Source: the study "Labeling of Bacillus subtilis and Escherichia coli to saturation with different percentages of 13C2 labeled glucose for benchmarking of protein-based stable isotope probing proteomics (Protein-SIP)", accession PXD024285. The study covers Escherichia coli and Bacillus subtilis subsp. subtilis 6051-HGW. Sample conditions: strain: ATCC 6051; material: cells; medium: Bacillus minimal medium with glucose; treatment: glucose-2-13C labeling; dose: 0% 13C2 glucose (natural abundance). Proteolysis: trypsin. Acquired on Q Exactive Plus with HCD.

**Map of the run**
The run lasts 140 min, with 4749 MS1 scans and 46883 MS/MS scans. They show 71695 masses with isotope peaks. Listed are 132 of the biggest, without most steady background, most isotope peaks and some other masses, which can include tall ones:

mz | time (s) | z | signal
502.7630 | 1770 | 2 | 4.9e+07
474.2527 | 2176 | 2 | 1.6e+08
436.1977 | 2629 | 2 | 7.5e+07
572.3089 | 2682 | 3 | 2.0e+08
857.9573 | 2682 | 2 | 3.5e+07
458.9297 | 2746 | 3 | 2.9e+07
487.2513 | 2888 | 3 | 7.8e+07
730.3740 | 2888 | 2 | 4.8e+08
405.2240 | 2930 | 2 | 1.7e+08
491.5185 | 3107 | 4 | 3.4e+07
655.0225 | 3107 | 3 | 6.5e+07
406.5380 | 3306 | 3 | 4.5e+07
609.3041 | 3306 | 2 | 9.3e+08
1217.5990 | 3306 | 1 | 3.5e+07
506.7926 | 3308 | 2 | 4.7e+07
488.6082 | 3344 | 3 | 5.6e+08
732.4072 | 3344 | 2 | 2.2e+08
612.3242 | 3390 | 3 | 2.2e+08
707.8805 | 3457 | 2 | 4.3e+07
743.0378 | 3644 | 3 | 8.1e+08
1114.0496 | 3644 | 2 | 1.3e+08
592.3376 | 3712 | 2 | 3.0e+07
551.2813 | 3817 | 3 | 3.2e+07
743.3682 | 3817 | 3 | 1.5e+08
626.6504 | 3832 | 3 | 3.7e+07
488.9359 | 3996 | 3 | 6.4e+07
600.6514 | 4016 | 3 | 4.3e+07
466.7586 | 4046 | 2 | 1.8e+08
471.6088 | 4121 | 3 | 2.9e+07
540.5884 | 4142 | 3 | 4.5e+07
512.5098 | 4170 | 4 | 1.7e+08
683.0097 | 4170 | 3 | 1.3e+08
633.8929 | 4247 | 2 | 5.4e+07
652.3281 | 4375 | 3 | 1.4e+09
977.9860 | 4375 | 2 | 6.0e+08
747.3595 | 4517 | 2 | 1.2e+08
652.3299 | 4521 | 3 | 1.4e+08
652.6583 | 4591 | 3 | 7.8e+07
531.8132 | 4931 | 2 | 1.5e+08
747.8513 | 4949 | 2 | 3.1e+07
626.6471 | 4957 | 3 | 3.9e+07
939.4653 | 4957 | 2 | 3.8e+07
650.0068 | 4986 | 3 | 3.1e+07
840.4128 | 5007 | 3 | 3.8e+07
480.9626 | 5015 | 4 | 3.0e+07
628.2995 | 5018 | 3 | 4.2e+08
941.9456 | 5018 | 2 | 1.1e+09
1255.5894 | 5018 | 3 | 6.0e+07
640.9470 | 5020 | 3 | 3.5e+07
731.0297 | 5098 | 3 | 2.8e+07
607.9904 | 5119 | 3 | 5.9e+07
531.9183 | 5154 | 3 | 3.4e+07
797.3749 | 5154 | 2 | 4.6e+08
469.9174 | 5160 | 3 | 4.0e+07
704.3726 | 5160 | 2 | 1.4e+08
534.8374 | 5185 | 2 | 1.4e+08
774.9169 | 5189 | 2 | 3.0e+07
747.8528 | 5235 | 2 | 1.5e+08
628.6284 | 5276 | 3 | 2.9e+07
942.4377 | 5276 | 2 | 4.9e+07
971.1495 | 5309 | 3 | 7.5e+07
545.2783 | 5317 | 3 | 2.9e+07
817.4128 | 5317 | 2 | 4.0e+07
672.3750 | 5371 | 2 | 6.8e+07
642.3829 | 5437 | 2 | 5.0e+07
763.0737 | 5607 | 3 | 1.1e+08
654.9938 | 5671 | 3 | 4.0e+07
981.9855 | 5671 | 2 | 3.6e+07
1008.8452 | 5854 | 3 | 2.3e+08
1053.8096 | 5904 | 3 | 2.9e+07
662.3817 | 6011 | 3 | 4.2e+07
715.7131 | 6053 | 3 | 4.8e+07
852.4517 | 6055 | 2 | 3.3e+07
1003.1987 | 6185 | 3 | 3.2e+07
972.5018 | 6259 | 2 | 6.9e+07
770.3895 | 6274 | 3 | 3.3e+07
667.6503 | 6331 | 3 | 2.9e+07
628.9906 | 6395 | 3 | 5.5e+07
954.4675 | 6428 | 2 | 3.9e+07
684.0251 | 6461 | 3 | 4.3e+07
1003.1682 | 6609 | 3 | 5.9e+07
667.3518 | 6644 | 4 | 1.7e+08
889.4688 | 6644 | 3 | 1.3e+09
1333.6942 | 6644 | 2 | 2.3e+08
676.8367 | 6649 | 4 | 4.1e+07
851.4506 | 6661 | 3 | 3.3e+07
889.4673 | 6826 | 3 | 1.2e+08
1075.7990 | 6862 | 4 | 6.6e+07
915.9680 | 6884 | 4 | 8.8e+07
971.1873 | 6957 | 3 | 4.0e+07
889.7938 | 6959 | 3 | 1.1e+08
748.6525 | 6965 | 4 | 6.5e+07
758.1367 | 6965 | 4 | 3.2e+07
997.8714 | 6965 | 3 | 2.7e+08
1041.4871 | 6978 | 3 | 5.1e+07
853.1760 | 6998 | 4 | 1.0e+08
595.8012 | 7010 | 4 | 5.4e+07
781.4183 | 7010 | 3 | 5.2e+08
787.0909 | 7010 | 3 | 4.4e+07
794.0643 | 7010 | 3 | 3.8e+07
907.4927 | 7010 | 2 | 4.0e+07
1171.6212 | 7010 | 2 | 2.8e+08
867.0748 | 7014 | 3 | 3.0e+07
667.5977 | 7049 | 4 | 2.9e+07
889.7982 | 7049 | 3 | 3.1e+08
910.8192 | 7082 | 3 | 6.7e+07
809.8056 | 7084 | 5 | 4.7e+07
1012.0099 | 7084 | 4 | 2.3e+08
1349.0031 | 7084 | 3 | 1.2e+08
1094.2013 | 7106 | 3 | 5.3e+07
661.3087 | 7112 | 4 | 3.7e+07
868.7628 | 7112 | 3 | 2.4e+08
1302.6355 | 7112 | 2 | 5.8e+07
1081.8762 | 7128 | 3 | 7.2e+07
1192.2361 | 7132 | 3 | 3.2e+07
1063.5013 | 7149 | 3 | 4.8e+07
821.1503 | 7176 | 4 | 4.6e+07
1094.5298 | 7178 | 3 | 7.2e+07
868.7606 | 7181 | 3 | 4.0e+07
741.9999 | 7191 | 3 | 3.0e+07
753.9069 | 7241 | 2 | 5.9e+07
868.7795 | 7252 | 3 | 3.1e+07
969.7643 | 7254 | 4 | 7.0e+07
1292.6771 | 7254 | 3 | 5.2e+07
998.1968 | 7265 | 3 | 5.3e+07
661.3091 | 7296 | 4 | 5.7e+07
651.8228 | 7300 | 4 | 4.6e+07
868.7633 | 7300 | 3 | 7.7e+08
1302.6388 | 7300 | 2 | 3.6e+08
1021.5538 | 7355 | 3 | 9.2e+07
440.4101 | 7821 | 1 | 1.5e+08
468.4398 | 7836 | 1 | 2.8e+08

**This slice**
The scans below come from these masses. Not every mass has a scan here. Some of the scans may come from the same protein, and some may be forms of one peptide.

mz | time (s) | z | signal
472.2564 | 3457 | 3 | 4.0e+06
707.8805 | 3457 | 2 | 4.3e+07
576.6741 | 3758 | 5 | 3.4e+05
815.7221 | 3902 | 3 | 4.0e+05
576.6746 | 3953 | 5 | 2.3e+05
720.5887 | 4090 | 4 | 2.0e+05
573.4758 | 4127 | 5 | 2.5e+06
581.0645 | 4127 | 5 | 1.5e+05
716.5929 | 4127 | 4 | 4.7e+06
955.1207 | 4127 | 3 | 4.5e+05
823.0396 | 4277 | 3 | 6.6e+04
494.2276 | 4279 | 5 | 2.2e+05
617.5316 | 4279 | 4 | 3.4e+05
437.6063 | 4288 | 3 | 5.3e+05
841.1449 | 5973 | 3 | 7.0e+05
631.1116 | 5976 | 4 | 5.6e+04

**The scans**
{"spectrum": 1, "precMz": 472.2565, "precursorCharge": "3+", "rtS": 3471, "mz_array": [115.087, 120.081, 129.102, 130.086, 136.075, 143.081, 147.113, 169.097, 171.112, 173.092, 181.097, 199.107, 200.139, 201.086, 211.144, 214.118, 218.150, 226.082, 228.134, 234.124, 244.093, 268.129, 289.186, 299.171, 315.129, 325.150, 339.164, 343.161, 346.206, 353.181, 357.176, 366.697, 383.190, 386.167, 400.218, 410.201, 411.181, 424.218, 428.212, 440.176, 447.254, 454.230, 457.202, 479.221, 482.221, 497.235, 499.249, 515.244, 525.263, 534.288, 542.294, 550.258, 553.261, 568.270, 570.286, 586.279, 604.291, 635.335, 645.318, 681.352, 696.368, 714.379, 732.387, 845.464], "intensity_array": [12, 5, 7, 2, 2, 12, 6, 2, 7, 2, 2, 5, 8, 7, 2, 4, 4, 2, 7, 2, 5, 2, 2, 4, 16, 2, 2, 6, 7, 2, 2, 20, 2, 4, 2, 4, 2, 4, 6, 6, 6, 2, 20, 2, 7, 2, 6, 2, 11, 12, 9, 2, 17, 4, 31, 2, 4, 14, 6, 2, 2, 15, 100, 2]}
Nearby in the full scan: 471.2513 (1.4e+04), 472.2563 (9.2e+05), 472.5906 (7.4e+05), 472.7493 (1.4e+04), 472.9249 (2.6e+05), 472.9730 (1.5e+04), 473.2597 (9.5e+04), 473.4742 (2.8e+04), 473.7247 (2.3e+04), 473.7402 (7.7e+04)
Marked peaks: 147.113 y1, 218.150 y2, 289.186 y3, 346.206 y4, 447.254 y5, 534.288 y6, 635.335 y7, 732.387 y8, 366.697 y8^2+, 845.464 y9, 143.081 b2, 214.118 b3, 343.161 b4, 457.202 b5, 570.286 b6, 129.102 y1-H2O, 130.086 y1-NH3, 200.139 y2-H2O, 714.379 y8-H2O, 325.150 b4-H2O, 440.176 b5-NH3, 553.261 b6-NH3, 115.087 a2, 542.294 a6, 171.112 internal-PT-CO, 173.092 internal-AE-CO, 181.097 internal-PT-H2O, 199.107 internal-PT, 201.086 internal-AE, 211.144 internal-IP, 226.082 internal-EN-H2O, 228.134 internal-NI, 244.093 internal-EN, 315.129 internal-AEN, 339.164 internal-ENI-H2O, 357.176 internal-ENI, 386.167 internal-AAEN, 428.212 internal-AENI, 515.244 internal-PTSTGA
Peptide call: AAAENIIPTSTGAAK
Match confidence: near certain
Source protein: Glyceraldehyde-3-phosphate dehydrogenase 1 (gapA, P09124)

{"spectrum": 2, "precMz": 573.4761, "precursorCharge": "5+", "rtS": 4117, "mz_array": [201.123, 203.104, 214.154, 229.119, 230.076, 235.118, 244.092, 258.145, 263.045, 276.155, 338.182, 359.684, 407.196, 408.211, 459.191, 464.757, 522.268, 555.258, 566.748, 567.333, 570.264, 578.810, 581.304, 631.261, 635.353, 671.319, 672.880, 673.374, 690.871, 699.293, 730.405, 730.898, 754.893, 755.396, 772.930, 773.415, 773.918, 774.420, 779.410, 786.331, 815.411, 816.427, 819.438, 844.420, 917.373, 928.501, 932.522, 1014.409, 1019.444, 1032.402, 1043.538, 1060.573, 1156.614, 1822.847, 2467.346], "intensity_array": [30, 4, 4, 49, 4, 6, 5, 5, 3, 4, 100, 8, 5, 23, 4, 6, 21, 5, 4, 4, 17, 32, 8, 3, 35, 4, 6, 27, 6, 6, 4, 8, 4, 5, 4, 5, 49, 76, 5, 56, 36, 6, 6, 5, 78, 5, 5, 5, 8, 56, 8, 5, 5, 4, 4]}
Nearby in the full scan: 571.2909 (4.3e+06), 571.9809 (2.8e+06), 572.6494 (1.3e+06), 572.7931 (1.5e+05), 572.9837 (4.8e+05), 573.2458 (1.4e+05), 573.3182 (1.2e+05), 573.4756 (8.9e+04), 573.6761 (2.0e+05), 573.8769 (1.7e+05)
Marked peaks: 338.182 y2, 581.304 y4, 359.684 y5^2+, 815.411 y6, 408.211 y6^2+, 928.501 y7, 464.757 y7^2+, 1043.538 y8, 522.268 y8^2+, 1156.614 y9, 578.810 y9^2+, 635.353 y10^2+, 690.871 y11-NH3^2+, 754.893 y12-NH3^2+, 407.196 internal-KDY, 755.396 y12-NH3^2+ M+1
Peptide call: GMMTTVHSYTNDQQILDLPHKDYR
Match confidence: very likely
Source protein: Glyceraldehyde-3-phosphate dehydrogenase 1 (gapA, P09124)

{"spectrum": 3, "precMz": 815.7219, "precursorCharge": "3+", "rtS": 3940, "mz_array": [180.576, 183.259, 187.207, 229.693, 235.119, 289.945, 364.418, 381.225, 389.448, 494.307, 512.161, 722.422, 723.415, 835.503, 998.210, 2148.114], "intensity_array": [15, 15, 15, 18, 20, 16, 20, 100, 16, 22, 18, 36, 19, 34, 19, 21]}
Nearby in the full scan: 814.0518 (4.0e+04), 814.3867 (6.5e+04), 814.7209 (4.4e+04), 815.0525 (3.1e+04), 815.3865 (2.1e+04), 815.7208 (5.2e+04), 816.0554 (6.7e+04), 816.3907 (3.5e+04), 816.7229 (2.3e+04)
Marked peaks: 381.225 y3, 494.307 y4, 722.422 y6, 835.503 y7, 235.119 internal-PH
Peptide call: GMM(ox)TTVHSYTNDQQILDLPHK
Match confidence: long shot
Other candidates: GM(ox)MTTVHSYTNDQQILDLPHK, long shot
Source protein: Glyceraldehyde-3-phosphate dehydrogenase 1 (gapA, P09124), if the peptide is right

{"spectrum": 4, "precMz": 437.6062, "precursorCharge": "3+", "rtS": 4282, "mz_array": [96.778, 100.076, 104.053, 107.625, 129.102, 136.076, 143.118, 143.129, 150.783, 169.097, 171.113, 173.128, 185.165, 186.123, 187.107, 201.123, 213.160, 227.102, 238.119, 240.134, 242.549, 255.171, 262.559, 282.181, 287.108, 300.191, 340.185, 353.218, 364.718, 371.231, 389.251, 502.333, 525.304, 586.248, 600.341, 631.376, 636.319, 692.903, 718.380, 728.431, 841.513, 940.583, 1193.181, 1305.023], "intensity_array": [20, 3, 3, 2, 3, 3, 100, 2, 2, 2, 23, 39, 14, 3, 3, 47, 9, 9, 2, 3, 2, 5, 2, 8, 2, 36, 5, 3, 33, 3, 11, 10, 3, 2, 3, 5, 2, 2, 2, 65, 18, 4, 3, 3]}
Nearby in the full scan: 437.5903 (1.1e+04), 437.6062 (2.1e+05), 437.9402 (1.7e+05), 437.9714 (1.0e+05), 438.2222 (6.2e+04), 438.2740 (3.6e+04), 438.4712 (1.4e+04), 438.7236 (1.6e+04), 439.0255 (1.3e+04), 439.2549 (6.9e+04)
Marked peaks: 389.251 y3, 502.333 y4, 631.376 y5, 728.431 y6, 364.718 y6^2+, 841.513 y7, 940.583 y8, 171.113 b2, 371.231 b4, 129.102 y1-H2O, 186.123 y2-H2O, 187.107 y2-NH3, 240.134 b3-H2O, 353.218 b4-H2O, 143.118 a2, 173.128 internal-SL-CO, 185.165 internal-LV-CO, 201.123 internal-SL, 213.160 internal-LV, 227.102 internal-PE, 282.181 internal-VSL-H2O, 300.191 internal-VSL, 340.185 internal-LPE, 525.304 internal-PELK(cam)
Peptide call: AVSLVLPELK(cam)GK
Match confidence: likely
Source protein: Glyceraldehyde-3-phosphate dehydrogenase 1 (gapA, P09124), if the peptide is right

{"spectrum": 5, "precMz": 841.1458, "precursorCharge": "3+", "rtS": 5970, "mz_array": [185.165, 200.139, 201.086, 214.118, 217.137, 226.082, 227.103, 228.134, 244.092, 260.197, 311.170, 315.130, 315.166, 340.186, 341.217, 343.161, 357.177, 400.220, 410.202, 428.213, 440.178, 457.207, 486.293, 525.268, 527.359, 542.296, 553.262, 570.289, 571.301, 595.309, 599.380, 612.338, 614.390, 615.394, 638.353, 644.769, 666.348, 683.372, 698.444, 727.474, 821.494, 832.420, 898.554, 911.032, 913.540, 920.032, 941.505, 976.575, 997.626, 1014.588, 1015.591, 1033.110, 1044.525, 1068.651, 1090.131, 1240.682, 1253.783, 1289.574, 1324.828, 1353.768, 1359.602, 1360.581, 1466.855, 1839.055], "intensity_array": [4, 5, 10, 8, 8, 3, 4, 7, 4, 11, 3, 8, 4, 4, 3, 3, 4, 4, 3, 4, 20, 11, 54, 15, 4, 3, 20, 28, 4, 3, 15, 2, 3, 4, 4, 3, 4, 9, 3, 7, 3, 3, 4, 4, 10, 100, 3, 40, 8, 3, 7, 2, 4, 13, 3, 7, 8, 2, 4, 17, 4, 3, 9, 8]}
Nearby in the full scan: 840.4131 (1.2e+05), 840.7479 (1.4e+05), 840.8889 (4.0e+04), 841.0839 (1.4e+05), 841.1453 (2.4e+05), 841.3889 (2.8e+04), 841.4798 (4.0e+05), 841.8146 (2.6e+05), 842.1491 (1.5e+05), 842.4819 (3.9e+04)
Relative to scan 1, the neutral mass is about 1106.67 Da heavier. The peaks in common include scan 1's b3, b4, b5 and b6. Moved by the same mass, divided by the ion's charge: that scan's y1 to 1253.783 (y11 here), y2 to 1324.828 (y12 here), y8 to 1839.055 (y18 here), y8^2+ to 920.032 (y18^2+ here).
Marked peaks: 260.197 y2, 486.293 y4, 599.380 y5, 698.444 y6, 898.554 y8, 997.626 y9, 1068.651 y10, 1253.783 y11, 1324.828 y12, 1839.055 y18, 920.032 y18^2+, 976.575 y19^2+, 1033.110 y20^2+, 1090.131 y21^2+, 214.118 b3, 343.161 b4, 457.207 b5, 570.289 b6, 683.372 b7, 341.217 y6-NH3^2+, 911.032 y18-H2O^2+, 440.178 b5-NH3, 553.262 b6-NH3, 666.348 b7-NH3, 315.166 a4, 542.296 a6, 200.139 internal-NI-CO, 201.086 internal-AE, 226.082 internal-EN-H2O, 227.103 internal-PE, 228.134 internal-NI, 244.092 internal-EN, 315.130 internal-AEN, 340.186 internal-LPE, 357.177 internal-ENI, 428.213 internal-AENI
Peptide call: AAAENIIPTSTGAAK(cam)AVSLVLPELK
Match confidence: very likely
Source protein: Glyceraldehyde-3-phosphate dehydrogenase 1 (gapA, P09124)

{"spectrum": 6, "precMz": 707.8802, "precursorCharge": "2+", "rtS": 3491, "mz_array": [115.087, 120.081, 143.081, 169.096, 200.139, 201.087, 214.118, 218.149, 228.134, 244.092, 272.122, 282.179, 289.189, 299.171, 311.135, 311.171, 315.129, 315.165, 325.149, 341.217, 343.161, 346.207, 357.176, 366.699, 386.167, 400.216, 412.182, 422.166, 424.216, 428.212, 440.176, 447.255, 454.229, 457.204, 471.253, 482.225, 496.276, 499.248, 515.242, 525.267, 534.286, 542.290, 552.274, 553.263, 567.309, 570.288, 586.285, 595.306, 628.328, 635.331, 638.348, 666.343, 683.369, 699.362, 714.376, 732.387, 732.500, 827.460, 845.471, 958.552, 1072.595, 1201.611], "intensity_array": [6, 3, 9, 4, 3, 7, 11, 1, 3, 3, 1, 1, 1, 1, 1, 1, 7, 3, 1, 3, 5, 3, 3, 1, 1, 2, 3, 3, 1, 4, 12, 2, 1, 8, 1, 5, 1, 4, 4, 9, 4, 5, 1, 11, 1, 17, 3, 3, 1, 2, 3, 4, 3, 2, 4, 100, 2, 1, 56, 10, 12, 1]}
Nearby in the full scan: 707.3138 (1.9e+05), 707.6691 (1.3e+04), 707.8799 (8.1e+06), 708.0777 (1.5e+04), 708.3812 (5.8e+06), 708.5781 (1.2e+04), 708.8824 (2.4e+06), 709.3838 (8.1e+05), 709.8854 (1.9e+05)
Same neutral mass as scan 1, in a different charge state and at about the same time. Recurring here: that scan's y3, y4, y5, y6, y7, y8, y8^2+ and y9.
Marked peaks: 218.149 y2, 289.189 y3, 346.207 y4, 447.255 y5, 534.286 y6, 635.331 y7, 732.387 y8, 366.699 y8^2+, 845.471 y9, 958.552 y10, 1072.595 y11, 143.081 b2, 214.118 b3, 343.161 b4, 457.204 b5, 570.288 b6, 683.369 b7, 200.139 y2-H2O, 714.376 y8-H2O, 827.460 y9-H2O, 628.328 y13-NH3^2+, 325.149 b4-H2O, 440.176 b5-NH3, 552.274 b6-H2O, 553.263 b6-NH3, 666.343 b7-NH3, 115.087 a2, 315.165 a4, 542.290 a6, 699.362 p-NH3^2+, 201.087 internal-AE, 228.134 internal-NI, 244.092 internal-EN, 272.122 internal-AAE, 315.129 internal-AEN, 341.217 internal-NII, 357.176 internal-ENI, 386.167 internal-AAEN, 428.212 internal-AENI, 515.242 internal-PTSTGA
Peptide call: AAAENIIPTSTGAAK
Match confidence: near certain
Source protein: Glyceraldehyde-3-phosphate dehydrogenase 1 (gapA, P09124)

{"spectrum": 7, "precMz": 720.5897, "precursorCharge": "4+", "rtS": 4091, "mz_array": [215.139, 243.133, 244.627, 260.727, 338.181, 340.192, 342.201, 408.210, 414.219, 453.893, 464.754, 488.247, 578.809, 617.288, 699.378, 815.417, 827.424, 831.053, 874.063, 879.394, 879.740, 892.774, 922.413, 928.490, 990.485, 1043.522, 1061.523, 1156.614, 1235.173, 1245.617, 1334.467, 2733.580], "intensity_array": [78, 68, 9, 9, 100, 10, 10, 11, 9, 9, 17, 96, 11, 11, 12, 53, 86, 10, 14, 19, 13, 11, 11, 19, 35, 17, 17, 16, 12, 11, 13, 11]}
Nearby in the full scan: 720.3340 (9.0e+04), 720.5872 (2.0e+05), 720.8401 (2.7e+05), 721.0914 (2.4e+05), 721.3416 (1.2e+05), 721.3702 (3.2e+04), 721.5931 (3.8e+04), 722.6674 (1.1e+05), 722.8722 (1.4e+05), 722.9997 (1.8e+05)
Against scan 2, the neutral mass is about 15.99 Da heavier. Shared peaks include scan 2's y2, y6, y6^2+, y7, y7^2+, y8, y9 and y9^2+.
Marked peaks: 338.181 y2, 815.417 y6, 408.210 y6^2+, 928.490 y7, 464.754 y7^2+, 1043.522 y8, 1156.614 y9, 578.809 y9^2+, 699.378 y11^2+, 342.201 internal-ILD
Peptide call: GMM(ox)TTVHSYTNDQQILDLPHKDYR
Match confidence: toss-up
Other candidates: GM(ox)MTTVHSYTNDQQILDLPHKDYR, long shot
Source protein: Glyceraldehyde-3-phosphate dehydrogenase 1 (gapA, P09124)

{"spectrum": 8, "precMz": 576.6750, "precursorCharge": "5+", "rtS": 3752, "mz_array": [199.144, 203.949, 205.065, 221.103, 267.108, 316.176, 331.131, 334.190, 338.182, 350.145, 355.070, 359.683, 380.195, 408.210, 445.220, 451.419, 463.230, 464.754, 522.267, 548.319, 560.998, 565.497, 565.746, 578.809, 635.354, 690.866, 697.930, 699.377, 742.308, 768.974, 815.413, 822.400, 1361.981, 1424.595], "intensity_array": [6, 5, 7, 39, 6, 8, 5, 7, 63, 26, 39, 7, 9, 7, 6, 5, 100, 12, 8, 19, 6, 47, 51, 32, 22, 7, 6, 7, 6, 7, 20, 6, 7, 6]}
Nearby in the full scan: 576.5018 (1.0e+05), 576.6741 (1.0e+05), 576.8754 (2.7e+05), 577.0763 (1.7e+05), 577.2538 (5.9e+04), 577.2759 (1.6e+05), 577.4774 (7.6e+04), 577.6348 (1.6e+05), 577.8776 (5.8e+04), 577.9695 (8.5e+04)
Relative to scan 2, the neutral mass is about 15.99 Da heavier. Recurring here: that scan's y2, y5^2+, y6, y6^2+, y7^2+, y8^2+, y9^2+ and y10^2+.
Marked peaks: 338.182 y2, 359.683 y5^2+, 815.413 y6, 408.210 y6^2+, 464.754 y7^2+, 522.267 y8^2+, 578.809 y9^2+, 635.354 y10^2+, 699.377 y11^2+, 205.065 b2, 690.866 y11-NH3^2+, 463.230 internal-DLPH
Peptide call: GM(ox)MTTVHSYTNDQQILDLPHKDYR
Match confidence: likely
Other candidates: GMM(ox)TTVHSYTNDQQILDLPHKDYR, long shot
Source protein: Glyceraldehyde-3-phosphate dehydrogenase 1 (gapA, P09124)

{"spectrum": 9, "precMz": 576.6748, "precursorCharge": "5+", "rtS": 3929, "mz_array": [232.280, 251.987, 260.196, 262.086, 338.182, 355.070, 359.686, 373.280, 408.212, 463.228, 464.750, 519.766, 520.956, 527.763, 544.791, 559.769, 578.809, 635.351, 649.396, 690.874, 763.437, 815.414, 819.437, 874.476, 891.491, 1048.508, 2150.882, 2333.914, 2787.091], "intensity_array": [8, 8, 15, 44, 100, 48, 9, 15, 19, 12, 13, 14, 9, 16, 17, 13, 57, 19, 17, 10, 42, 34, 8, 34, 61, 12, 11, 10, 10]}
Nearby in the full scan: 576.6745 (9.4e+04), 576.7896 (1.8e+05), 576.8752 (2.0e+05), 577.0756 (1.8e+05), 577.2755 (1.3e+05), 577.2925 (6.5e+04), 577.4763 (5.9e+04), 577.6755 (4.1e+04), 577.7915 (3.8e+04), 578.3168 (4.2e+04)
Marked peaks: 338.182 y2, 359.686 y5^2+, 815.414 y6, 408.212 y6^2+, 464.750 y7^2+, 578.809 y9^2+, 635.351 y10^2+, 690.874 y11-NH3^2+, 463.228 internal-DLPH
Peptide call: GMM(ox)TTVHSYTNDQQILDLPHKDYR
Match confidence: toss-up
Other candidates: GM(ox)MTTVHSYTNDQQILDLPHKDYR, toss-up
Source protein: Glyceraldehyde-3-phosphate dehydrogenase 1 (gapA, P09124)
Another precursor seems to contribute: NM(ox)QNFELLK, 2+, precursor 576.79. Ions: 260.196 y2, 262.086 b2, 373.280 y3, 649.396 y5, 763.437 y6, 891.491 y7

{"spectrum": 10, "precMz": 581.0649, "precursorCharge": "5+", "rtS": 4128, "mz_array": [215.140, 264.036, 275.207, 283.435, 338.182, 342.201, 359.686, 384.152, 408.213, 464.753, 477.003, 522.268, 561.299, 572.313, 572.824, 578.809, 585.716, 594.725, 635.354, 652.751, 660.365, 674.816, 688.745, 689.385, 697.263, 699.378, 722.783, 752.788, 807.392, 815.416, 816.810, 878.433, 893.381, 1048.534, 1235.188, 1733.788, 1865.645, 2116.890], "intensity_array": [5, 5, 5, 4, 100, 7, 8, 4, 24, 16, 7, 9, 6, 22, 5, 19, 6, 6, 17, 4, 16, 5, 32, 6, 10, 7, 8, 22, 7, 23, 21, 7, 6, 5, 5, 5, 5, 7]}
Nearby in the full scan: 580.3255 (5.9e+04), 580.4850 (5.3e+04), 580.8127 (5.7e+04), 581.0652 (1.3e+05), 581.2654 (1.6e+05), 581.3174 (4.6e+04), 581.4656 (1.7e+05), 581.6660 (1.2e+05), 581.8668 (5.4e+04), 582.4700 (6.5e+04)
Marked peaks: 338.182 y2, 359.686 y5^2+, 815.416 y6, 408.213 y6^2+, 464.753 y7^2+, 522.268 y8^2+, 578.809 y9^2+, 635.354 y10^2+, 699.378 y11^2+, 688.745 b12^2+, 752.788 b13^2+, 816.810 b14^2+, 342.201 internal-ILD
Peptide call: GMMTTVHSYTNDQQILDLPHKDYR with a calcium ion in place of two protons (+37.947 Da) (unlocalised)
Match confidence: toss-up
Source protein: Glyceraldehyde-3-phosphate dehydrogenase 1 (gapA, P09124), if the peptide is right

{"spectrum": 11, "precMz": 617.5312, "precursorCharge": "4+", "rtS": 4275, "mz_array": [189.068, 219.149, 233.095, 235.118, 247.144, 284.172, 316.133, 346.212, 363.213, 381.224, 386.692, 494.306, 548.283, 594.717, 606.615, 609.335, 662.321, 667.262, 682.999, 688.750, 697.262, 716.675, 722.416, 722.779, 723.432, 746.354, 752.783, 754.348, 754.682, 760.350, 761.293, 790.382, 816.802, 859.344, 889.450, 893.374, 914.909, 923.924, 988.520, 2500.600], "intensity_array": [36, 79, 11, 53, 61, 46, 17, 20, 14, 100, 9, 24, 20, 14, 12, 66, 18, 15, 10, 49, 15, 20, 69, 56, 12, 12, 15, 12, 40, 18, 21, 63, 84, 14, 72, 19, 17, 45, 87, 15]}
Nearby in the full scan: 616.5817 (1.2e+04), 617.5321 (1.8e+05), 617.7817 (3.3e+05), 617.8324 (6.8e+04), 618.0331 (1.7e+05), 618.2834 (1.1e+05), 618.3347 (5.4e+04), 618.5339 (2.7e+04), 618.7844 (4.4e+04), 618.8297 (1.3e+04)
Marked peaks: 284.172 y2, 381.224 y3, 494.306 y4, 609.335 y5, 722.416 y6, 923.924 y15^2+, 682.999 y17^3+, 716.675 y18^3+, 760.350 y19^3+, 189.068 b2, 688.750 b12^2+, 752.783 b13^2+, 816.802 b14^2+, 363.213 y3-H2O, 914.909 y15-H2O^2+, 233.095 internal-MT, 235.118 internal-PH
Peptide call: GMMTTVHSYTNDQQILDLPHK plus a calcium ion in place of two protons (+37.947 Da), site not determined
Match confidence: very likely
Source protein: Glyceraldehyde-3-phosphate dehydrogenase 1 (gapA, P09124)

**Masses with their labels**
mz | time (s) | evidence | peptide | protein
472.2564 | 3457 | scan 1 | AAAENIIPTSTGAAK | gapA
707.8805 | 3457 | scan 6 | AAAENIIPTSTGAAK | gapA
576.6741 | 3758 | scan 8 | GM(ox)MTTVHSYTNDQQILDLPHKDYR (site uncertain) | gapA
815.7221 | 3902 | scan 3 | GMM(ox)TTVHSYTNDQQILDLPHK (only a guess) | gapA, if the peptide is right
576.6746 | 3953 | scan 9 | GMM(ox)TTVHSYTNDQQILDLPHKDYR (site uncertain) | gapA
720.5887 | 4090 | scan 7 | GMM(ox)TTVHSYTNDQQILDLPHKDYR (site uncertain) | gapA
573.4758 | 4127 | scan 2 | GMMTTVHSYTNDQQILDLPHKDYR | gapA
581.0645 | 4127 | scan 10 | GMMTTVHSYTNDQQILDLPHKDYR plus a calcium ion in place of two protons (+37.947 Da), site not determined (only a guess) | gapA, if the peptide is right
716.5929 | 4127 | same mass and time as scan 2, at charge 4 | GMMTTVHSYTNDQQILDLPHKDYR | gapA
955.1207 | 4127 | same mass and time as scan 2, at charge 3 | GMMTTVHSYTNDQQILDLPHKDYR | gapA
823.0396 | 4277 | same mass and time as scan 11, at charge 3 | GMMTTVHSYTNDQQILDLPHK + a calcium ion in place of two protons (+37.947 Da) (site open) | gapA
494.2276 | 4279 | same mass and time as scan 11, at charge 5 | GMMTTVHSYTNDQQILDLPHK with a calcium ion in place of two protons (+37.947 Da) (unlocalised) | gapA
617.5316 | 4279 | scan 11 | GMMTTVHSYTNDQQILDLPHK with a calcium ion in place of two protons (+37.947 Da) (unlocalised) | gapA
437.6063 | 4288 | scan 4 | AVSLVLPELK(cam)GK (uncertain) | gapA, if the peptide is right
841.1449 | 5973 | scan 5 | AAAENIIPTSTGAAK(cam)AVSLVLPELK | gapA
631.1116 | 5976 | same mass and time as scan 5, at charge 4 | AAAENIIPTSTGAAK(cam)AVSLVLPELK | gapA

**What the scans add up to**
- Scans 1, 2, 5, 6, 7, 8, 9 and 11: 4 peptides of Glyceraldehyde-3-phosphate dehydrogenase 1 (gapA, P09124). These scans cover residues 173-196 and 200-224 of its 335 residues. Scans 3, 4 and 10 may belong here too.